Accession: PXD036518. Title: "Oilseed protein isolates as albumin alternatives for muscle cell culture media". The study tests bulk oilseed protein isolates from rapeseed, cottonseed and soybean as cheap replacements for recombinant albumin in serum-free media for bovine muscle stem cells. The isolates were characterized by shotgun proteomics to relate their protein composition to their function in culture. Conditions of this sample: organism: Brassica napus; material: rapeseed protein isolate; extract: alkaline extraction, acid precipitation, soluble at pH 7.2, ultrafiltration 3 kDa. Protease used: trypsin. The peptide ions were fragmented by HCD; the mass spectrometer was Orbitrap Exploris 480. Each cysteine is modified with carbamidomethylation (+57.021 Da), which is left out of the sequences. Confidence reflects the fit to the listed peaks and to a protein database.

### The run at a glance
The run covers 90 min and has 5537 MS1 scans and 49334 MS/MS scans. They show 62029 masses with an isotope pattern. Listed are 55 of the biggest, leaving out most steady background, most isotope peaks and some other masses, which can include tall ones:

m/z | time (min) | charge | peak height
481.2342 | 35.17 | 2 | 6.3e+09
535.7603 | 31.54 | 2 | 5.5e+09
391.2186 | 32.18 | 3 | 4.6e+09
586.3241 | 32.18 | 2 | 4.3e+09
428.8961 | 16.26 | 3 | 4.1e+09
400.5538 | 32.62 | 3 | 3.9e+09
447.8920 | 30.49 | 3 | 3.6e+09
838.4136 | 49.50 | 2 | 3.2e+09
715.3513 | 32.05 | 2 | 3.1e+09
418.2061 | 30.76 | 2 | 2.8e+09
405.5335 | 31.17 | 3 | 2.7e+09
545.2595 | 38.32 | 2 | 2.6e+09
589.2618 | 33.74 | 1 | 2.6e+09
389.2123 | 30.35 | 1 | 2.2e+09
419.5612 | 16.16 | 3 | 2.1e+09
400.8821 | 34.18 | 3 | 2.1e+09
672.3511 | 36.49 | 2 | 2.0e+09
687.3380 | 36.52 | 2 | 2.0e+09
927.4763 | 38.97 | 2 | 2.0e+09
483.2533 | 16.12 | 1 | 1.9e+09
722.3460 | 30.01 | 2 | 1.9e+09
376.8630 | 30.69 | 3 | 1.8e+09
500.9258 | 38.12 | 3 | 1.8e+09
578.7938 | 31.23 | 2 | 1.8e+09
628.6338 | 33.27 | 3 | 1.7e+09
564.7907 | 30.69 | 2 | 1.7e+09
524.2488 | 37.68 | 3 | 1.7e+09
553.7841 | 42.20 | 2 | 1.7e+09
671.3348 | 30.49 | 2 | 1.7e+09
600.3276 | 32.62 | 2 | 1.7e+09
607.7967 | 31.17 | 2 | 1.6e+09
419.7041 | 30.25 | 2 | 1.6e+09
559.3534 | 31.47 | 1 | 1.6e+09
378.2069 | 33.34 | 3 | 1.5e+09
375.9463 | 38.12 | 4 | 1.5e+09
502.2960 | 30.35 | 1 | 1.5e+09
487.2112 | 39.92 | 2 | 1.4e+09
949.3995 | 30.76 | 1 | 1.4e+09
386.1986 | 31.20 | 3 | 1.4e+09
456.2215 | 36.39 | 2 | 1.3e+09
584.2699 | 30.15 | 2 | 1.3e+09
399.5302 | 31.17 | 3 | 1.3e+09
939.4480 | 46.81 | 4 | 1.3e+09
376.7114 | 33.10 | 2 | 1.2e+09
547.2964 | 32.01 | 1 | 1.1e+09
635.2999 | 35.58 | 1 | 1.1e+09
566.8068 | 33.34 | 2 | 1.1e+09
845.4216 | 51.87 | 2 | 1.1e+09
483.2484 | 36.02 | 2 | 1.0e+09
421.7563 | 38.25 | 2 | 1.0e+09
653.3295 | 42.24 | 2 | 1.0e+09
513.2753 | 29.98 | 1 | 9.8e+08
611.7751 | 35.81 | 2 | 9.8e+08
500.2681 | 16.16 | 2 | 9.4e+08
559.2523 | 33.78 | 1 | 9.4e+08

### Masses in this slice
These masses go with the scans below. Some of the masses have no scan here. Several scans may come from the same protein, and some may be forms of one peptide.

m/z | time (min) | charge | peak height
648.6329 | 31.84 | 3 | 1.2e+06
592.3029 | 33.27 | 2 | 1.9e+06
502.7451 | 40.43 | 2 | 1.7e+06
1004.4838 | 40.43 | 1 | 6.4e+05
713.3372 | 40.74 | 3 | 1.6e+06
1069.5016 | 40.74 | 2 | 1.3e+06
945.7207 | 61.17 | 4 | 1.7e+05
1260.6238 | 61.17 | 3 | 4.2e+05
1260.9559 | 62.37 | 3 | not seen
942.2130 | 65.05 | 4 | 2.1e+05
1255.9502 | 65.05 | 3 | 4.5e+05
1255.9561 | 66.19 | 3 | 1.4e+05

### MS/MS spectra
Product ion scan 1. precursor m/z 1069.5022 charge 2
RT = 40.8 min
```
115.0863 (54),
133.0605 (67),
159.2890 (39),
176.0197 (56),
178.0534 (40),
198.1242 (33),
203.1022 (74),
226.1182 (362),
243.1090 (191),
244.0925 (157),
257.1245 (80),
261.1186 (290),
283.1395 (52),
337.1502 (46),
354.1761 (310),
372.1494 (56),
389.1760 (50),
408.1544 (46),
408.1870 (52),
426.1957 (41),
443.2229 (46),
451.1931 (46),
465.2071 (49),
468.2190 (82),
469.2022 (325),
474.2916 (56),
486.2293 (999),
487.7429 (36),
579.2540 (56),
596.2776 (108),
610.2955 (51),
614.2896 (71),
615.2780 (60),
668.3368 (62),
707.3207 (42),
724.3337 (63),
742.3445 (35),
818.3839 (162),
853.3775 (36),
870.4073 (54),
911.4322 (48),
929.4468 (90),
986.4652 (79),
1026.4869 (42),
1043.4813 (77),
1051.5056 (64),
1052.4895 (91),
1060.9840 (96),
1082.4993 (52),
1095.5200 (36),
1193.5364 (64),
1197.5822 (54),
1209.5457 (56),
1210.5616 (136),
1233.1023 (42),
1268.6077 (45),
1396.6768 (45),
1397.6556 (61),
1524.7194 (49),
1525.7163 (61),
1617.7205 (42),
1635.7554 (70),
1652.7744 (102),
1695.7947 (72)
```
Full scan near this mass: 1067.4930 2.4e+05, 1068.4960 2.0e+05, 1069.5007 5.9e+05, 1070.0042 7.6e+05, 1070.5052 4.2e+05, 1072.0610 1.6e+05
Best hit: LAGSNPQGGFGGPQQQQPQQN
Est. probability: 0.99
Other candidates: none close
Source protein: 11S globulin (BnaA08g13680D, A0A078FMU9)
Ions assigned:
```
115.0863 (54) (unassigned),
133.0605 (67) (y1),
159.2890 (39) (unassigned),
176.0197 (56) (unassigned),
178.0534 (40) (unassigned),
198.1242 (33) (internal PQ-CO),
203.1022 (74) (unassigned),
226.1182 (362) (internal PQ),
243.1090 (191) (y2-H2O),
244.0925 (157) (y2-NH3),
257.1245 (80) (internal QQ),
261.1186 (290) (y2),
283.1395 (52) (internal PQG),
337.1502 (46) (unassigned),
354.1761 (310) (internal PQQ),
372.1494 (56) (y3-NH3),
389.1760 (50) (y3),
408.1544 (46) (unassigned),
408.1870 (52) (unassigned),
426.1957 (41) (b5-NH3),
443.2229 (46) (b5),
451.1931 (46) (unassigned),
465.2071 (49) (unassigned),
468.2190 (82) (y4-H2O),
469.2022 (325) (y4-NH3),
474.2916 (56) (unassigned),
486.2293 (999) (y4),
487.7429 (36) (unassigned),
579.2540 (56) (unassigned),
596.2776 (108) (unassigned),
610.2955 (51) (internal PQQQQ),
614.2896 (71) (y5),
615.2780 (60) (unassigned),
668.3368 (62) (b7),
707.3207 (42) (unassigned),
724.3337 (63) (unassigned),
742.3445 (35) (y6),
818.3839 (162) (unassigned),
853.3775 (36) (y7-NH3),
870.4073 (54) (y7),
911.4322 (48) (b10-H2O),
929.4468 (90) (b10),
986.4652 (79) (b11),
1026.4869 (42) (unassigned),
1043.4813 (77) (b12),
1051.5056 (64) (unassigned),
1052.4895 (91) (unassigned),
1060.9840 (96) (precursor-NH3(2+)),
1082.4993 (52) (unassigned),
1095.5200 (36) (y9),
1193.5364 (64) (unassigned),
1197.5822 (54) (unassigned),
1209.5457 (56) (y11),
1210.5616 (136) (unassigned),
1233.1023 (42) (unassigned),
1268.6077 (45) (b14),
1396.6768 (45) (b15),
1397.6556 (61) (unassigned),
1524.7194 (49) (b16),
1525.7163 (61) (b16 13C),
1617.7205 (42) (unassigned),
1635.7554 (70) (b17-NH3),
1652.7744 (102) (b17),
1695.7947 (72) (y16)
```

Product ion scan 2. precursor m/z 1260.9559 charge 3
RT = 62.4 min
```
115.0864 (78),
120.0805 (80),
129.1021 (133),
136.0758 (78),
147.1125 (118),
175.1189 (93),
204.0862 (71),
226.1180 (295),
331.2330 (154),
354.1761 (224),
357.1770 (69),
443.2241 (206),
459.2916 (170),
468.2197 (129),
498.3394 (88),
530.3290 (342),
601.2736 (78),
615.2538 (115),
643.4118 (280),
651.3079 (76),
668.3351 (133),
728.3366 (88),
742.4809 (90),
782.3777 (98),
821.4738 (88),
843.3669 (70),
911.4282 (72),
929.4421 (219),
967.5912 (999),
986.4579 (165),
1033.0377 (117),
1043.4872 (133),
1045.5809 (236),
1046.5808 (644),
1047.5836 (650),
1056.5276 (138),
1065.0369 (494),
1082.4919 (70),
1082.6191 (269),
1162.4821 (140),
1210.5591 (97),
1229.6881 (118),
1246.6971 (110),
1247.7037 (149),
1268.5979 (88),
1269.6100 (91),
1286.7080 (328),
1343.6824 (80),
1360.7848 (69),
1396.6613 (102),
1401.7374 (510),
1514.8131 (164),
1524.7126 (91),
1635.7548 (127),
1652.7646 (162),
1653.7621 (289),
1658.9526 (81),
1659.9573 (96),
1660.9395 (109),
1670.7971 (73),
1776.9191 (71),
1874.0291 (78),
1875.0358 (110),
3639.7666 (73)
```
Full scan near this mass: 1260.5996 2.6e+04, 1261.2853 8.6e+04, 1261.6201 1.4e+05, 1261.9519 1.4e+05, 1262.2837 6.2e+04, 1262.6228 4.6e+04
Compared with scan 1, this peptide measures about 1642.86 Da heavier. Shared peaks include that scan's b7, b10, b11, b12, b14, b15, b16 and b17.
Best hit: LAGSNPQGGFGGPQQQQPQQNM[Oxidation]LN[Deamidated]GFDPQVLAQALK
Est. probability: 0.90
Other candidates: LAGSNPQGGFGGPQQQQP[Oxidation]QQNMLN[Deamidated]GFDPQVLAQALK 0.05
The fragments leave the site open.
Source protein: 11S globulin (BnaA08g13680D, A0A078FMU9)
Ions assigned (top candidate):
```
115.0864 (78) (unassigned),
120.0805 (80) (Imm-F),
129.1021 (133) (y1-H2O),
136.0758 (78) (unassigned),
147.1125 (118) (y1),
175.1189 (93) (unassigned),
204.0862 (71) (unassigned),
226.1180 (295) (internal PQ),
331.2330 (154) (y3),
354.1761 (224) (internal PQQ),
357.1770 (69) (unassigned),
443.2241 (206) (b5),
459.2916 (170) (y4),
468.2197 (129) (internal PQQN),
498.3394 (88) (unassigned),
530.3290 (342) (y5),
601.2736 (78) (unassigned),
615.2538 (115) (internal PQQNM[Oxidation]),
643.4118 (280) (y6),
651.3079 (76) (b7-NH3),
668.3351 (133) (b7),
728.3366 (88) (internal PQQNM[Oxidation]L),
742.4809 (90) (y7),
782.3777 (98) (b9),
821.4738 (88) (unassigned),
843.3669 (70) (unassigned),
911.4282 (72) (b10-H2O),
929.4421 (219) (b10),
967.5912 (999) (y9),
986.4579 (165) (b11),
1033.0377 (117) (y19-CH4SO(2+)),
1043.4872 (133) (b12),
1045.5809 (236) (unassigned),
1046.5808 (644) (unassigned),
1047.5836 (650) (unassigned),
1056.5276 (138) (y19-NH3(2+)),
1065.0369 (494) (y19(2+)),
1082.4919 (70) (unassigned),
1082.6191 (269) (y10),
1162.4821 (140) (unassigned),
1210.5591 (97) (unassigned),
1229.6881 (118) (y11),
1246.6971 (110) (unassigned),
1247.7037 (149) (unassigned),
1268.5979 (88) (b14),
1269.6100 (91) (b14 13C),
1286.7080 (328) (y12),
1343.6824 (80) (unassigned),
1360.7848 (69) (unassigned),
1396.6613 (102) (b15),
1401.7374 (510) (y13),
1514.8131 (164) (y14),
1524.7126 (91) (b16),
1635.7548 (127) (b17-NH3),
1652.7646 (162) (b17),
1653.7621 (289) (b17 13C),
1658.9526 (81) (unassigned),
1659.9573 (96) (unassigned),
1660.9395 (109) (unassigned),
1670.7971 (73) (unassigned),
1776.9191 (71) (unassigned),
1874.0291 (78) (unassigned),
1875.0358 (110) (unassigned),
3639.7666 (73) (unassigned)
```

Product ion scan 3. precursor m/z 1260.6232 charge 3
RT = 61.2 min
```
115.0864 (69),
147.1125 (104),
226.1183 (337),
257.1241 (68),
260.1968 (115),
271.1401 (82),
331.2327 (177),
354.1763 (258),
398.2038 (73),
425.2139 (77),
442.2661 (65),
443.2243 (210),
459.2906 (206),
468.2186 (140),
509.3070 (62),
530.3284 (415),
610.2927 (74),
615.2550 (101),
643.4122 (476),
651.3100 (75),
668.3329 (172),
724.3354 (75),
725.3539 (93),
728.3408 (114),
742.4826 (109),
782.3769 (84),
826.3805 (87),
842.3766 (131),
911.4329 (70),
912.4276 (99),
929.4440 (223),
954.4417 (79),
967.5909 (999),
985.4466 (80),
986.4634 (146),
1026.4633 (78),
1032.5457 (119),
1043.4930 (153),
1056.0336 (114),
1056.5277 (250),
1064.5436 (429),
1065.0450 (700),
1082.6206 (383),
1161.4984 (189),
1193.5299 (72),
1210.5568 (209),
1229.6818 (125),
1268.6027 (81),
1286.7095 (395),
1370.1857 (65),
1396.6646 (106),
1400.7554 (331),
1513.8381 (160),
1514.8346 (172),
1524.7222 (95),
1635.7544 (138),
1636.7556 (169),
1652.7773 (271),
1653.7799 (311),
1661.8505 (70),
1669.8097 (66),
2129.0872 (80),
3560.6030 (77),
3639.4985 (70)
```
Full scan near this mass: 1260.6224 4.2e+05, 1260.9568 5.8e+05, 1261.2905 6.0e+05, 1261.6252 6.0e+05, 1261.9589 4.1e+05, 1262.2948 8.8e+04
Against scan 2, the neutral mass is about 1.00 Da lighter. Recurring here: scan 2's y4, y5, y6, y7, y9, y10, y11 and y12. Moved by the same mass, divided by the ion's charge: that scan's y13 to 1400.76, y14 to 1513.84, y19(2+) to 1064.54.
Best hit: LAGSNPQGGFGGPQQQQPQQNM[Oxidation]LNGFDPQVLAQALK
Est. probability: 0.99
Other candidates: none close
Source protein: 11S globulin (BnaA08g13680D, A0A078FMU9)
Ions assigned:
```
115.0864 (69) (unassigned),
147.1125 (104) (y1),
226.1183 (337) (internal PQ),
257.1241 (68) (internal QQ),
260.1968 (115) (y2),
271.1401 (82) (internal AQA),
331.2327 (177) (y3),
354.1763 (258) (internal PQQ),
398.2038 (73) (unassigned),
425.2139 (77) (b5-H2O),
442.2661 (65) (y4-NH3),
443.2243 (210) (b5),
459.2906 (206) (y4),
468.2186 (140) (internal PQQN),
509.3070 (62) (internal PQVLA),
530.3284 (415) (y5),
610.2927 (74) (internal PQQQQ),
615.2550 (101) (internal PQQNM[Oxidation]),
643.4122 (476) (y6),
651.3100 (75) (b7-NH3),
668.3329 (172) (b7),
724.3354 (75) (unassigned),
725.3539 (93) (b8),
728.3408 (114) (internal PQQNM[Oxidation]L),
742.4826 (109) (y7),
782.3769 (84) (b9),
826.3805 (87) (unassigned),
842.3766 (131) (unassigned),
911.4329 (70) (b10-H2O),
912.4276 (99) (b10-NH3),
929.4440 (223) (b10),
954.4417 (79) (unassigned),
967.5909 (999) (y9),
985.4466 (80) (unassigned),
986.4634 (146) (b11),
1026.4633 (78) (b12-NH3),
1032.5457 (119) (y19-CH4SO(2+)),
1043.4930 (153) (b12),
1056.0336 (114) (y19-NH3(2+)),
1056.5277 (250) (y19-NH3(2+) 13C),
1064.5436 (429) (y19(2+)),
1065.0450 (700) (y19(2+) 13C),
1082.6206 (383) (y10),
1161.4984 (189) (unassigned),
1193.5299 (72) (unassigned),
1210.5568 (209) (unassigned),
1229.6818 (125) (y11),
1268.6027 (81) (b14),
1286.7095 (395) (y12),
1370.1857 (65) (unassigned),
1396.6646 (106) (b15),
1400.7554 (331) (y13),
1513.8381 (160) (y14),
1514.8346 (172) (y14 13C),
1524.7222 (95) (b16),
1635.7544 (138) (b17-NH3),
1636.7556 (169) (b17-NH3 13C),
1652.7773 (271) (b17),
1653.7799 (311) (b17 13C),
1661.8505 (70) (unassigned),
1669.8097 (66) (unassigned),
2129.0872 (80) (unassigned),
3560.6030 (77) (unassigned),
3639.4985 (70) (unassigned)
```

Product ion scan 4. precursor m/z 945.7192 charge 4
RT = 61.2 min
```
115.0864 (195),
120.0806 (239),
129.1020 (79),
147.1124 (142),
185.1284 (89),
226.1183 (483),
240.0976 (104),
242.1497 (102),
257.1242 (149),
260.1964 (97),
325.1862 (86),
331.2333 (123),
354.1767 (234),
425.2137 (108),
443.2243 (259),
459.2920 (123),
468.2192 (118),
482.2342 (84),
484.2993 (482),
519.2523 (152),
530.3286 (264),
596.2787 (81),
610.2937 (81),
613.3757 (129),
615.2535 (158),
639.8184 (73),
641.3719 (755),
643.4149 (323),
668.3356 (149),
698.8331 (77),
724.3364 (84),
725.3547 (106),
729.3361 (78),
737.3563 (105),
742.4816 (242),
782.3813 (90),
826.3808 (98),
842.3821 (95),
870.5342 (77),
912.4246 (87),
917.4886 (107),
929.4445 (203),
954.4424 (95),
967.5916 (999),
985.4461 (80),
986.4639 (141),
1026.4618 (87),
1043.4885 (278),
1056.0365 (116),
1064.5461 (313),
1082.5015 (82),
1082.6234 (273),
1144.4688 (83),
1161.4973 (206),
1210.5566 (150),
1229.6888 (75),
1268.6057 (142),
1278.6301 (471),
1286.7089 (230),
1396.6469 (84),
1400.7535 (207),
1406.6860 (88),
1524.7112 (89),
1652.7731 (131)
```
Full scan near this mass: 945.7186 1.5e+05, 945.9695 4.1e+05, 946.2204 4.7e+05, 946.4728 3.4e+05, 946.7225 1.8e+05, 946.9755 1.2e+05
The same neutral mass as scan 3, in a different charge state and at about the same time. Shared peaks include scan 3's y6, y7, y9, y10, y11, y12, y13 and y19(2+).
Best hit: LAGSNPQGGFGGPQQQQPQQNM[Oxidation]LNGFDPQVLAQALK
Est. probability: 0.99
Other candidates: none close
Source protein: 11S globulin (BnaA08g13680D, A0A078FMU9)
Ions assigned:
```
115.0864 (195) (unassigned),
120.0806 (239) (Imm-F),
129.1020 (79) (y1-H2O),
147.1124 (142) (y1),
185.1284 (89) (b2),
226.1183 (483) (internal PQ),
240.0976 (104) (unassigned),
242.1497 (102) (b3),
257.1242 (149) (internal QQ),
260.1964 (97) (y2),
325.1862 (86) (internal PQV),
331.2333 (123) (y3),
354.1767 (234) (internal PQQ),
425.2137 (108) (b5-H2O),
443.2243 (259) (b5),
459.2920 (123) (y4),
468.2192 (118) (internal PQQN),
482.2342 (84) (internal PQQQ),
484.2993 (482) (y9(2+)),
519.2523 (152) (unassigned),
530.3286 (264) (y5),
596.2787 (81) (unassigned),
610.2937 (81) (internal PQQQQ),
613.3757 (129) (unassigned),
615.2535 (158) (internal PQQNM[Oxidation]),
639.8184 (73) (unassigned),
641.3719 (755) (unassigned),
643.4149 (323) (y6),
668.3356 (149) (b7),
698.8331 (77) (unassigned),
724.3364 (84) (unassigned),
725.3547 (106) (b8),
729.3361 (78) (unassigned),
737.3563 (105) (unassigned),
742.4816 (242) (y7),
782.3813 (90) (b9),
826.3808 (98) (unassigned),
842.3821 (95) (unassigned),
870.5342 (77) (y8),
912.4246 (87) (b10-NH3),
917.4886 (107) (unassigned),
929.4445 (203) (b10),
954.4424 (95) (unassigned),
967.5916 (999) (y9),
985.4461 (80) (unassigned),
986.4639 (141) (b11),
1026.4618 (87) (b12-NH3),
1043.4885 (278) (b12),
1056.0365 (116) (y19-NH3(2+)),
1064.5461 (313) (y19(2+)),
1082.5015 (82) (unassigned),
1082.6234 (273) (y10),
1144.4688 (83) (unassigned),
1161.4973 (206) (unassigned),
1210.5566 (150) (unassigned),
1229.6888 (75) (y11),
1268.6057 (142) (b14),
1278.6301 (471) (unassigned),
1286.7089 (230) (y12),
1396.6469 (84) (b15),
1400.7535 (207) (y13),
1406.6860 (88) (unassigned),
1524.7112 (89) (b16),
1652.7731 (131) (b17)
```

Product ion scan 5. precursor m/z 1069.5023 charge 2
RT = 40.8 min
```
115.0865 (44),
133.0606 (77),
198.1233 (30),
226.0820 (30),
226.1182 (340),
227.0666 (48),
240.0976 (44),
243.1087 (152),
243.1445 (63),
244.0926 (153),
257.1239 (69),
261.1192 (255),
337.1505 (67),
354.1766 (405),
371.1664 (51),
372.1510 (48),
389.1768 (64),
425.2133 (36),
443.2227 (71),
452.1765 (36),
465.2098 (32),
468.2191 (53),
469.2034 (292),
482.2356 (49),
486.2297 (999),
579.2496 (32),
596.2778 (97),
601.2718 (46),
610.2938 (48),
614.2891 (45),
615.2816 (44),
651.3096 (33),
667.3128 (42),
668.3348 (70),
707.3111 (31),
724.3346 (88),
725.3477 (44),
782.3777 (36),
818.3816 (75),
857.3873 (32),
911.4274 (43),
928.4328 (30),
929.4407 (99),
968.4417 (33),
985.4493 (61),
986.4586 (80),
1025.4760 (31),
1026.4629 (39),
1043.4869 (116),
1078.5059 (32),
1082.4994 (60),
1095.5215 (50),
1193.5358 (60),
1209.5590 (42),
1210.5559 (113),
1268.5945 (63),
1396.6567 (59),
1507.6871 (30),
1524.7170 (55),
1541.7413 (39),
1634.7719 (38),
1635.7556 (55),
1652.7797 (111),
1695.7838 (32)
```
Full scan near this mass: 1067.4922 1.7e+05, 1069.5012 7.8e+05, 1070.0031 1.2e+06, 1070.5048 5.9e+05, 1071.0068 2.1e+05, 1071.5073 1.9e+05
Same precursor as scan 1 and at about the same time. Recurring here: that scan's y1, y2, y3, y4, y5, y9, y11 and y16.
Best hit: LAGSNPQGGFGGPQQQQPQQN
Est. probability: 0.99
Other candidates: none close
Source protein: 11S globulin (BnaA08g13680D, A0A078FMU9)
Ions assigned:
```
115.0865 (44) (unassigned),
133.0606 (77) (y1),
198.1233 (30) (internal PQ-CO),
226.0820 (30) (unassigned),
226.1182 (340) (internal PQ),
227.0666 (48) (unassigned),
240.0976 (44) (unassigned),
243.1087 (152) (y2-H2O),
243.1445 (63) (unassigned),
244.0926 (153) (y2-NH3),
257.1239 (69) (internal QQ),
261.1192 (255) (y2),
337.1505 (67) (unassigned),
354.1766 (405) (internal PQQ),
371.1664 (51) (y3-H2O),
372.1510 (48) (y3-NH3),
389.1768 (64) (y3),
425.2133 (36) (b5-H2O),
443.2227 (71) (b5),
452.1765 (36) (unassigned),
465.2098 (32) (unassigned),
468.2191 (53) (y4-H2O),
469.2034 (292) (y4-NH3),
482.2356 (49) (internal PQQQ),
486.2297 (999) (y4),
579.2496 (32) (unassigned),
596.2778 (97) (unassigned),
601.2718 (46) (unassigned),
610.2938 (48) (internal PQQQQ),
614.2891 (45) (y5),
615.2816 (44) (unassigned),
651.3096 (33) (b7-NH3),
667.3128 (42) (unassigned),
668.3348 (70) (b7),
707.3111 (31) (unassigned),
724.3346 (88) (unassigned),
725.3477 (44) (unassigned),
782.3777 (36) (b9),
818.3816 (75) (unassigned),
857.3873 (32) (unassigned),
911.4274 (43) (b10-H2O),
928.4328 (30) (unassigned),
929.4407 (99) (b10),
968.4417 (33) (unassigned),
985.4493 (61) (unassigned),
986.4586 (80) (b11),
1025.4760 (31) (b12-H2O),
1026.4629 (39) (b12-NH3),
1043.4869 (116) (b12),
1078.5059 (32) (unassigned),
1082.4994 (60) (unassigned),
1095.5215 (50) (y9),
1193.5358 (60) (unassigned),
1209.5590 (42) (y11),
1210.5559 (113) (unassigned),
1268.5945 (63) (b14),
1396.6567 (59) (b15),
1507.6871 (30) (b16-NH3),
1524.7170 (55) (b16),
1541.7413 (39) (unassigned),
1634.7719 (38) (b17-H2O),
1635.7556 (55) (b17-NH3),
1652.7797 (111) (b17),
1695.7838 (32) (y16)
```

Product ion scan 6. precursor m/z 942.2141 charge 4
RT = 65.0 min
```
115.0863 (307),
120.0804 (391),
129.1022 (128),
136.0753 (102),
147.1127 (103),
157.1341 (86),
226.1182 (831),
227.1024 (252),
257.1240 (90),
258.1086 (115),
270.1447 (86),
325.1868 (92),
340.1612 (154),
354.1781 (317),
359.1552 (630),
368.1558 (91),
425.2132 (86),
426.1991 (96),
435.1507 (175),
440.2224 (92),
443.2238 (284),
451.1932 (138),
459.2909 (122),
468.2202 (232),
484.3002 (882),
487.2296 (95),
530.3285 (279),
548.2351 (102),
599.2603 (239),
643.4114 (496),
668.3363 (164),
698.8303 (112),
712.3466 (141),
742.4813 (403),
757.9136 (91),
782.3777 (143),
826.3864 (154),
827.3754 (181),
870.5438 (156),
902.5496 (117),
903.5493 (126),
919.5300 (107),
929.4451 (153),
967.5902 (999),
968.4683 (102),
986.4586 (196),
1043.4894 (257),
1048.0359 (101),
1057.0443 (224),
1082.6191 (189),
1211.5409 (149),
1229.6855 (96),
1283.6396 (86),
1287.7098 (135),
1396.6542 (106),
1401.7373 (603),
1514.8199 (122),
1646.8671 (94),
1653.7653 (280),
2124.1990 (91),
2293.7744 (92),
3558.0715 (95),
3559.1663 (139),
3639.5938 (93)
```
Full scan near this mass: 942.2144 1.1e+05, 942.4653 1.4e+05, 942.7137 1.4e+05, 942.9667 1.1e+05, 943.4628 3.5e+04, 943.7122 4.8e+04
Best hit: LAGSNPQGGFGGPQQQQPQQNMLN[Deamidated]GFDPQVLAQALK selected as M+1
Est. probability: 0.40
Other candidates: LAGSNPQGGFGGPQQQQ[Deamidated]PQQNMLN[Deamidated]GFDPQVLAQALK 0.25; LAGSNPQGGFGGPQQQ[Deamidated]QPQQNMLN[Deamidated]GFDPQVLAQALK 0.15; something else 0.20
Source protein: 11S globulin (BnaA08g13680D, A0A078FMU9)
Ions assigned (top candidate):
```
115.0863 (307) (unassigned),
120.0804 (391) (Imm-F),
129.1022 (128) (y1-H2O),
136.0753 (102) (unassigned),
147.1127 (103) (y1),
157.1341 (86) (a2),
226.1182 (831) (internal PQ),
227.1024 (252) (unassigned),
257.1240 (90) (internal QQ),
258.1086 (115) (unassigned),
270.1447 (86) (unassigned),
325.1868 (92) (internal PQV),
340.1612 (154) (internal NPQ),
354.1781 (317) (internal PQQ),
359.1552 (630) (unassigned),
368.1558 (91) (unassigned),
425.2132 (86) (b5-H2O),
426.1991 (96) (b5-NH3),
435.1507 (175) (internal N[Deamidated]GFD),
440.2224 (92) (unassigned),
443.2238 (284) (b5),
451.1932 (138) (unassigned),
459.2909 (122) (y4),
468.2202 (232) (internal PQQN),
484.3002 (882) (y9(2+)),
487.2296 (95) (internal QNML),
530.3285 (279) (y5),
548.2351 (102) (unassigned),
599.2603 (239) (internal PQQNM),
643.4114 (496) (y6),
668.3363 (164) (b7),
698.8303 (112) (unassigned),
712.3466 (141) (internal PQQNML),
742.4813 (403) (y7),
757.9136 (91) (y14(2+)),
782.3777 (143) (b9),
826.3864 (154) (unassigned),
827.3754 (181) (unassigned),
870.5438 (156) (y8),
902.5496 (117) (unassigned),
903.5493 (126) (unassigned),
919.5300 (107) (unassigned),
929.4451 (153) (b10),
967.5902 (999) (y9),
968.4683 (102) (unassigned),
986.4586 (196) (b11),
1043.4894 (257) (b12),
1048.0359 (101) (y19-H2O(2+)),
1057.0443 (224) (y19(2+)),
1082.6191 (189) (y10),
1211.5409 (149) (unassigned),
1229.6855 (96) (y11),
1283.6396 (86) (unassigned),
1287.7098 (135) (unassigned),
1396.6542 (106) (b15),
1401.7373 (603) (y13),
1514.8199 (122) (y14),
1646.8671 (94) (unassigned),
1653.7653 (280) (unassigned),
2124.1990 (91) (unassigned),
2293.7744 (92) (unassigned),
3558.0715 (95) (unassigned),
3559.1663 (139) (unassigned),
3639.5938 (93) (unassigned)
```

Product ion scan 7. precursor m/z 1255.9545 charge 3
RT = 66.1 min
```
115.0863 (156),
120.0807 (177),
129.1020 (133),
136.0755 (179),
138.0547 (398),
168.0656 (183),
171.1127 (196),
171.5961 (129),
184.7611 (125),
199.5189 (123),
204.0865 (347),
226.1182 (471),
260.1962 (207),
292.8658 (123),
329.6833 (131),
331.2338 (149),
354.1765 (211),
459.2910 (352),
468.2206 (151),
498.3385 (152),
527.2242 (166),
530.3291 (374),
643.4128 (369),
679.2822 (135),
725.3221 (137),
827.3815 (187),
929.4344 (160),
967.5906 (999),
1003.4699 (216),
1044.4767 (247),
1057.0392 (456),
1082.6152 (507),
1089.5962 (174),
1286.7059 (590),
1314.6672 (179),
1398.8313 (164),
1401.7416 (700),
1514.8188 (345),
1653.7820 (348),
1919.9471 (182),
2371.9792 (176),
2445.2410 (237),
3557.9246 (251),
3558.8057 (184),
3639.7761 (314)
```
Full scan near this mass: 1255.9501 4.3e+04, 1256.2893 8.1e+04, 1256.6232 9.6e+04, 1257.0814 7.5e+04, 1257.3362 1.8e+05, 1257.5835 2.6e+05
Best hit: LAGSN[Deamidated]PQGGFGGPQQQQPQQNMLN[Deamidated]GFDPQVLAQALK
Est. probability: 0.35
Other candidates: LAGSNPQGGFGGPQQQQPQQNMLN[Deamidated]GFDPQVLAQALK selected as M+1 0.25; LAGSNPQ[Deamidated]GGFGGPQQQQPQQNMLN[Deamidated]GFDPQVLAQALK 0.10; something else 0.30
Source protein: 11S globulin (BnaA08g13680D, A0A078FMU9), if the peptide is right
Ions assigned (top candidate):
```
115.0863 (156) (unassigned),
120.0807 (177) (Imm-F),
129.1020 (133) (y1-H2O),
136.0755 (179) (unassigned),
138.0547 (398) (unassigned),
168.0656 (183) (unassigned),
171.1127 (196) (unassigned),
171.5961 (129) (unassigned),
184.7611 (125) (unassigned),
199.5189 (123) (unassigned),
204.0865 (347) (unassigned),
226.1182 (471) (internal PQ),
260.1962 (207) (y2),
292.8658 (123) (unassigned),
329.6833 (131) (unassigned),
331.2338 (149) (y3),
354.1765 (211) (internal PQQ),
459.2910 (352) (y4),
468.2206 (151) (internal PQQN),
498.3385 (152) (unassigned),
527.2242 (166) (unassigned),
530.3291 (374) (y5),
643.4128 (369) (y6),
679.2822 (135) (unassigned),
725.3221 (137) (unassigned),
827.3815 (187) (unassigned),
929.4344 (160) (unassigned),
967.5906 (999) (y9),
1003.4699 (216) (unassigned),
1044.4767 (247) (b12),
1057.0392 (456) (y19(2+)),
1082.6152 (507) (y10),
1089.5962 (174) (unassigned),
1286.7059 (590) (y12),
1314.6672 (179) (unassigned),
1398.8313 (164) (unassigned),
1401.7416 (700) (y13),
1514.8188 (345) (y14),
1653.7820 (348) (unassigned),
1919.9471 (182) (unassigned),
2371.9792 (176) (unassigned),
2445.2410 (237) (unassigned),
3557.9246 (251) (unassigned),
3558.8057 (184) (unassigned),
3639.7761 (314) (unassigned)
```

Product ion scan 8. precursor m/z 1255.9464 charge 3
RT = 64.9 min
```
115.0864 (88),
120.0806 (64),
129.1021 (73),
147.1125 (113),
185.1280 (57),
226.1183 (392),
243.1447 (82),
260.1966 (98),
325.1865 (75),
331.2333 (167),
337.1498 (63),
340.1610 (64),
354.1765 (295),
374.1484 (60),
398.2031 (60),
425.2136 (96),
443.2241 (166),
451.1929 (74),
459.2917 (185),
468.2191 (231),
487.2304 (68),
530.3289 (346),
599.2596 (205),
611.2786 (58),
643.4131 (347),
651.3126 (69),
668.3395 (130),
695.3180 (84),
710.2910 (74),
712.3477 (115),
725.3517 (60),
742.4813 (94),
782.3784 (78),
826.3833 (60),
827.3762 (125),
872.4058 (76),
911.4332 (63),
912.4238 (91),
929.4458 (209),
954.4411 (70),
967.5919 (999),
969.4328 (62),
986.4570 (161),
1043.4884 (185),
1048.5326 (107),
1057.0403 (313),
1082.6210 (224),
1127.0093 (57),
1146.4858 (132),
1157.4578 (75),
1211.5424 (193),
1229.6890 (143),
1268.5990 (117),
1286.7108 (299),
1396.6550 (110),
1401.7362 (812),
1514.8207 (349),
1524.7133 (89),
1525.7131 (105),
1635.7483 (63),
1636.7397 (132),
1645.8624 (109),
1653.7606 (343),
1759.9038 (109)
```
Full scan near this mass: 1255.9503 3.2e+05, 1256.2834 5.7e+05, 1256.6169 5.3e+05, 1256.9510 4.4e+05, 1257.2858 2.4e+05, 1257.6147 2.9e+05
Relative to scan 2, this peptide measures about 15.03 Da lighter. Recurring here: scan 2's y6, y7, y9, y10, y11, y12, y13 and y14.
Best hit: LAGSNPQGGFGGPQQQQ[Deamidated]PQQNMLN[Deamidated]GFDPQVLAQALK
Est. probability: 0.70
Other candidates: LAGSNPQGGFGGPQQQ[Deamidated]QPQQNMLN[Deamidated]GFDPQVLAQALK 0.20
The fragments leave the site open.
Source protein: 11S globulin (BnaA08g13680D, A0A078FMU9)
Ions assigned (top candidate):
```
115.0864 (88) (unassigned),
120.0806 (64) (Imm-F),
129.1021 (73) (y1-H2O),
147.1125 (113) (y1),
185.1280 (57) (b2),
226.1183 (392) (internal PQ),
243.1447 (82) (unassigned),
260.1966 (98) (y2),
325.1865 (75) (internal PQV),
331.2333 (167) (y3),
337.1498 (63) (unassigned),
340.1610 (64) (internal NPQ),
354.1765 (295) (internal PQQ),
374.1484 (60) (internal QNM),
398.2031 (60) (unassigned),
425.2136 (96) (b5-H2O),
443.2241 (166) (b5),
451.1929 (74) (unassigned),
459.2917 (185) (y4),
468.2191 (231) (internal PQQN),
487.2304 (68) (internal QNML),
530.3289 (346) (y5),
599.2596 (205) (internal PQQNM),
611.2786 (58) (internal PQQQQ[Deamidated]),
643.4131 (347) (y6),
651.3126 (69) (b7-NH3),
668.3395 (130) (b7),
695.3180 (84) (unassigned),
710.2910 (74) (unassigned),
712.3477 (115) (internal PQQNML),
725.3517 (60) (b8),
742.4813 (94) (y7),
782.3784 (78) (b9),
826.3833 (60) (unassigned),
827.3762 (125) (unassigned),
872.4058 (76) (unassigned),
911.4332 (63) (b10-H2O),
912.4238 (91) (b10-NH3),
929.4458 (209) (b10),
954.4411 (70) (unassigned),
967.5919 (999) (y9),
969.4328 (62) (b11-NH3),
986.4570 (161) (unassigned),
1043.4884 (185) (b12),
1048.5326 (107) (y19-NH3(2+)),
1057.0403 (313) (y19(2+)),
1082.6210 (224) (y10),
1127.0093 (57) (unassigned),
1146.4858 (132) (unassigned),
1157.4578 (75) (unassigned),
1211.5424 (193) (unassigned),
1229.6890 (143) (y11),
1268.5990 (117) (b14),
1286.7108 (299) (y12),
1396.6550 (110) (b15),
1401.7362 (812) (y13),
1514.8207 (349) (y14),
1524.7133 (89) (b16),
1525.7131 (105) (b16 13C),
1635.7483 (63) (b17-H2O),
1636.7397 (132) (b17-NH3),
1645.8624 (109) (y15),
1653.7606 (343) (b17),
1759.9038 (109) (y16)
```

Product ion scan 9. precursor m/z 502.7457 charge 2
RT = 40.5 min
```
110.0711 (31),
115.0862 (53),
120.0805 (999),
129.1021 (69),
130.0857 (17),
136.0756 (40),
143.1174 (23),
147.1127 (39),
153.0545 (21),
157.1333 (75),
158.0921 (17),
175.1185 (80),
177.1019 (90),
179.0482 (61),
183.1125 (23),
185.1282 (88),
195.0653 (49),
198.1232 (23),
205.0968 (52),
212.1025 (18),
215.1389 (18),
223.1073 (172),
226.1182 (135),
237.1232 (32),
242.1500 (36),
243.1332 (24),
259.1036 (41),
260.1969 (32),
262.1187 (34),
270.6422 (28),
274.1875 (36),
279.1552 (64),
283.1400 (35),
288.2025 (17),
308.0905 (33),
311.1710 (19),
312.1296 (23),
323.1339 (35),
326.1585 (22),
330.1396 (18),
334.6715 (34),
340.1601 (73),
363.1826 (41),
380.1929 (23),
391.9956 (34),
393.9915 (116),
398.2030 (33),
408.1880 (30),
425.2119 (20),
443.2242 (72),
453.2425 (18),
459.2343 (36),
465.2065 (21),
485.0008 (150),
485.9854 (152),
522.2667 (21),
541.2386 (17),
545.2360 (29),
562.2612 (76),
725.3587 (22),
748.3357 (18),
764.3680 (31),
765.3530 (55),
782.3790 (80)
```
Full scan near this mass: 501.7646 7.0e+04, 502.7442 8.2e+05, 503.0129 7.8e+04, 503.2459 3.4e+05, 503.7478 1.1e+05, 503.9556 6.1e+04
Compared with scan 5, the neutral mass is about 1133.51 Da lighter. Shared peaks include that scan's b5 and b9. Shifted by that mass: scan 5's y16 to 562.26 (y6 here).
Best hit: LAGSNPQGGFG
Est. probability: 0.99
Other candidates: none close
Source protein: 11S globulin (BnaA08g13680D, A0A078FMU9)
Ions assigned:
```
110.0711 (31) (unassigned),
115.0862 (53) (unassigned),
120.0805 (999) (Imm-F),
129.1021 (69) (unassigned),
130.0857 (17) (unassigned),
136.0756 (40) (unassigned),
143.1174 (23) (unassigned),
147.1127 (39) (unassigned),
153.0545 (21) (unassigned),
157.1333 (75) (a2),
158.0921 (17) (unassigned),
175.1185 (80) (unassigned),
177.1019 (90) (unassigned),
179.0482 (61) (unassigned),
183.1125 (23) (unassigned),
185.1282 (88) (b2),
195.0653 (49) (unassigned),
198.1232 (23) (internal PQ-CO),
205.0968 (52) (y2-H2O),
212.1025 (18) (internal NP),
215.1389 (18) (unassigned),
223.1073 (172) (y2),
226.1182 (135) (internal PQ),
237.1232 (32) (unassigned),
242.1500 (36) (b3),
243.1332 (24) (unassigned),
259.1036 (41) (internal GSN),
260.1969 (32) (unassigned),
262.1187 (34) (y3-H2O),
270.6422 (28) (unassigned),
274.1875 (36) (unassigned),
279.1552 (64) (unassigned),
283.1400 (35) (internal PQG),
288.2025 (17) (unassigned),
308.0905 (33) (unassigned),
311.1710 (19) (b4-H2O),
312.1296 (23) (unassigned),
323.1339 (35) (unassigned),
326.1585 (22) (unassigned),
330.1396 (18) (internal AGSN),
334.6715 (34) (unassigned),
340.1601 (73) (internal NPQ),
363.1826 (41) (unassigned),
380.1929 (23) (unassigned),
391.9956 (34) (unassigned),
393.9915 (116) (unassigned),
398.2030 (33) (unassigned),
408.1880 (30) (unassigned),
425.2119 (20) (b5-H2O),
443.2242 (72) (b5),
453.2425 (18) (unassigned),
459.2343 (36) (unassigned),
465.2065 (21) (y5),
485.0008 (150) (unassigned),
485.9854 (152) (unassigned),
522.2667 (21) (b6-H2O),
541.2386 (17) (unassigned),
545.2360 (29) (y6-NH3),
562.2612 (76) (y6),
725.3587 (22) (b8),
748.3357 (18) (unassigned),
764.3680 (31) (b9-H2O),
765.3530 (55) (b9-NH3),
782.3790 (80) (b9)
```

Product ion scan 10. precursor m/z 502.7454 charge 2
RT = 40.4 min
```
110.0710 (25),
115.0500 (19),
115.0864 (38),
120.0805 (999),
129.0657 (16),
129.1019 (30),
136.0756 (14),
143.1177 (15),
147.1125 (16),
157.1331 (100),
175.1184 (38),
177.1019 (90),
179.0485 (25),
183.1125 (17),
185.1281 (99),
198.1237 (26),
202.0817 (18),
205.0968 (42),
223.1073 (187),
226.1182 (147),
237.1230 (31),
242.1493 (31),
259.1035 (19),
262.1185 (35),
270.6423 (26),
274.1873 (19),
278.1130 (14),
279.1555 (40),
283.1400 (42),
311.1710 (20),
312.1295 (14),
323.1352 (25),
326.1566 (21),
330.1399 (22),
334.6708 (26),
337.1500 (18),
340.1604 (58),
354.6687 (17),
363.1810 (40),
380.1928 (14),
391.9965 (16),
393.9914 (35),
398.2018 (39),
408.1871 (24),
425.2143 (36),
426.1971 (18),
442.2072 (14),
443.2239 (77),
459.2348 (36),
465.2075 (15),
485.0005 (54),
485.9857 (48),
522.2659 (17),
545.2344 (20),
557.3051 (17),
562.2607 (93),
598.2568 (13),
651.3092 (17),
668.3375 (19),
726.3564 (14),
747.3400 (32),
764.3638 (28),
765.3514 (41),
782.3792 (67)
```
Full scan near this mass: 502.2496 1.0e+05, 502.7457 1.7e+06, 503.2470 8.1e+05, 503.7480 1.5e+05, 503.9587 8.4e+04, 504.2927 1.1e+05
Same precursor as scan 9 and at about the same time. Recurring here: that scan's b2, b3, b5, b9, y2, y5 and y6.
Best hit: LAGSNPQGGFG
Est. probability: 0.99
Other candidates: none close
Source protein: 11S globulin (BnaA08g13680D, A0A078FMU9)
Ions assigned:
```
110.0710 (25) (unassigned),
115.0500 (19) (internal GG),
115.0864 (38) (unassigned),
120.0805 (999) (Imm-F),
129.0657 (16) (internal AG),
129.1019 (30) (unassigned),
136.0756 (14) (unassigned),
143.1177 (15) (unassigned),
147.1125 (16) (unassigned),
157.1331 (100) (a2),
175.1184 (38) (unassigned),
177.1019 (90) (unassigned),
179.0485 (25) (unassigned),
183.1125 (17) (unassigned),
185.1281 (99) (b2),
198.1237 (26) (internal PQ-CO),
202.0817 (18) (internal SN),
205.0968 (42) (y2-H2O),
223.1073 (187) (y2),
226.1182 (147) (internal PQ),
237.1230 (31) (unassigned),
242.1493 (31) (b3),
259.1035 (19) (internal GSN),
262.1185 (35) (y3-H2O),
270.6423 (26) (unassigned),
274.1873 (19) (unassigned),
278.1130 (14) (unassigned),
279.1555 (40) (unassigned),
283.1400 (42) (internal PQG),
311.1710 (20) (b4-H2O),
312.1295 (14) (unassigned),
323.1352 (25) (unassigned),
326.1566 (21) (unassigned),
330.1399 (22) (internal AGSN),
334.6708 (26) (unassigned),
337.1500 (18) (y4),
340.1604 (58) (internal NPQ),
354.6687 (17) (unassigned),
363.1810 (40) (unassigned),
380.1928 (14) (unassigned),
391.9965 (16) (unassigned),
393.9914 (35) (unassigned),
398.2018 (39) (unassigned),
408.1871 (24) (unassigned),
425.2143 (36) (b5-H2O),
426.1971 (18) (b5-NH3),
442.2072 (14) (unassigned),
443.2239 (77) (b5),
459.2348 (36) (unassigned),
465.2075 (15) (y5),
485.0005 (54) (unassigned),
485.9857 (48) (unassigned),
522.2659 (17) (b6-H2O),
545.2344 (20) (y6-NH3),
557.3051 (17) (unassigned),
562.2607 (93) (y6),
598.2568 (13) (unassigned),
651.3092 (17) (b7-NH3),
668.3375 (19) (b7),
726.3564 (14) (unassigned),
747.3400 (32) (unassigned),
764.3638 (28) (b9-H2O),
765.3514 (41) (b9-NH3),
782.3792 (67) (b9)
```

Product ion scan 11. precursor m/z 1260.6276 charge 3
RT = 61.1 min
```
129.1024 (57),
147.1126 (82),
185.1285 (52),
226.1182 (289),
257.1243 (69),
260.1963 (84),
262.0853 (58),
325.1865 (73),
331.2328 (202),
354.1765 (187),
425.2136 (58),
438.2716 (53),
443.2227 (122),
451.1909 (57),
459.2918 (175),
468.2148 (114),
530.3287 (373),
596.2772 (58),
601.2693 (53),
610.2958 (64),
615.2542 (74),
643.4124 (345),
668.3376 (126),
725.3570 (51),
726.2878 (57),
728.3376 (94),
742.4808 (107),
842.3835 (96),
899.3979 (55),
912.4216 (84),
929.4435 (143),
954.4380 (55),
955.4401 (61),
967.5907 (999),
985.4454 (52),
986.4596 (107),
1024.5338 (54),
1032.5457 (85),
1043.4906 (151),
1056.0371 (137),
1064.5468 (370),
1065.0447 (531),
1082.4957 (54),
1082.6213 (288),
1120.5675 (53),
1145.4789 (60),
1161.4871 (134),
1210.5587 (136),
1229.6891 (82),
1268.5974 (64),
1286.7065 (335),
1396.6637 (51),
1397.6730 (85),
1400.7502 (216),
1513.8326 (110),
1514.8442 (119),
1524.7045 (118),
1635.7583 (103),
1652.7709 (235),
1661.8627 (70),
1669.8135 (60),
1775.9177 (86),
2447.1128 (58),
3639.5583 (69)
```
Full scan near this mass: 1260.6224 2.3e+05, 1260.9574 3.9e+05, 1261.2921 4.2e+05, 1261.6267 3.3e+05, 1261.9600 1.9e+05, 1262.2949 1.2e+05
The same precursor as scan 3 and at about the same time. Shared peaks include scan 3's y7, y9, y10, y11, y12, y13, y14 and y19(2+).
Best hit: LAGSNPQGGFGGPQQQQPQQNM[Oxidation]LNGFDPQVLAQALK
Est. probability: 0.99
Other candidates: none close
Source protein: 11S globulin (BnaA08g13680D, A0A078FMU9)
Ions assigned:
```
129.1024 (57) (y1-H2O),
147.1126 (82) (y1),
185.1285 (52) (b2),
226.1182 (289) (internal PQ),
257.1243 (69) (internal QQ),
260.1963 (84) (y2),
262.0853 (58) (internal NM[Oxidation]),
325.1865 (73) (internal PQV),
331.2328 (202) (y3),
354.1765 (187) (internal PQQ),
425.2136 (58) (b5-H2O),
438.2716 (53) (internal PQVL),
443.2227 (122) (b5),
451.1909 (57) (unassigned),
459.2918 (175) (y4),
468.2148 (114) (unassigned),
530.3287 (373) (y5),
596.2772 (58) (unassigned),
601.2693 (53) (unassigned),
610.2958 (64) (internal PQQQQ),
615.2542 (74) (internal PQQNM[Oxidation]),
643.4124 (345) (y6),
668.3376 (126) (b7),
725.3570 (51) (b8),
726.2878 (57) (unassigned),
728.3376 (94) (internal PQQNM[Oxidation]L),
742.4808 (107) (y7),
842.3835 (96) (unassigned),
899.3979 (55) (unassigned),
912.4216 (84) (b10-NH3),
929.4435 (143) (b10),
954.4380 (55) (unassigned),
955.4401 (61) (unassigned),
967.5907 (999) (y9),
985.4454 (52) (unassigned),
986.4596 (107) (b11),
1024.5338 (54) (unassigned),
1032.5457 (85) (y19-CH4SO(2+)),
1043.4906 (151) (b12),
1056.0371 (137) (y19-NH3(2+)),
1064.5468 (370) (y19(2+)),
1065.0447 (531) (y19(2+) 13C),
1082.4957 (54) (unassigned),
1082.6213 (288) (y10),
1120.5675 (53) (unassigned),
1145.4789 (60) (unassigned),
1161.4871 (134) (unassigned),
1210.5587 (136) (unassigned),
1229.6891 (82) (y11),
1268.5974 (64) (b14),
1286.7065 (335) (y12),
1396.6637 (51) (b15),
1397.6730 (85) (b15 13C),
1400.7502 (216) (y13),
1513.8326 (110) (y14),
1514.8442 (119) (y14 13C),
1524.7045 (118) (b16),
1635.7583 (103) (b17-NH3),
1652.7709 (235) (b17),
1661.8627 (70) (unassigned),
1669.8135 (60) (unassigned),
1775.9177 (86) (unassigned),
2447.1128 (58) (unassigned),
3639.5583 (69) (unassigned)
```

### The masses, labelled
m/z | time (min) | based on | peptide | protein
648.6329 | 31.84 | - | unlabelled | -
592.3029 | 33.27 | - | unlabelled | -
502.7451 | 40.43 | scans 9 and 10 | LAGSNPQGGFG | 11S globulin (A0A078FMU9)
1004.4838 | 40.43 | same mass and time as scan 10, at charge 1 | LAGSNPQGGFG | 11S globulin (A0A078FMU9)
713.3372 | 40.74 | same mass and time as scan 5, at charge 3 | LAGSNPQGGFGGPQQQQPQQN | 11S globulin (A0A078FMU9)
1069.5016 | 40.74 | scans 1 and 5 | LAGSNPQGGFGGPQQQQPQQN | 11S globulin (A0A078FMU9)
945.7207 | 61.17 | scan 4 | LAGSNPQGGFGGPQQQQPQQNM[Oxidation]LNGFDPQVLAQALK | 11S globulin (A0A078FMU9)
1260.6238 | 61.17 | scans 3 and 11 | LAGSNPQGGFGGPQQQQPQQNM[Oxidation]LNGFDPQVLAQALK | 11S globulin (A0A078FMU9)
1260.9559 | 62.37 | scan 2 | LAGSNPQGGFGGPQQQQPQQNM[Oxidation]LN[Deamidated]GFDPQVLAQALK (site uncertain) | 11S globulin (A0A078FMU9)
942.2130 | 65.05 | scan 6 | LAGSNPQGGFGGPQQQQPQQNMLN[Deamidated]GFDPQVLAQALK selected as M+1 (modification uncertain) | 11S globulin (A0A078FMU9)
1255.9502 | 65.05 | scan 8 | LAGSNPQGGFGGPQQQQ[Deamidated]PQQNMLN[Deamidated]GFDPQVLAQALK (site uncertain) | 11S globulin (A0A078FMU9)
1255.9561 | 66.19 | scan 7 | LAGSN[Deamidated]PQGGFGGPQQQQPQQNMLN[Deamidated]GFDPQVLAQALK (only a guess) | 11S globulin (A0A078FMU9), if the peptide is right

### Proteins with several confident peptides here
- Scans 1, 2, 3, 4, 5, 6, 8, 9, 10 and 11: 3 peptides of 11S globulin (BnaA08g13680D, A0A078FMU9). These scans cover residues 214-249 of its 493 residues. Scan 7 may belong here too.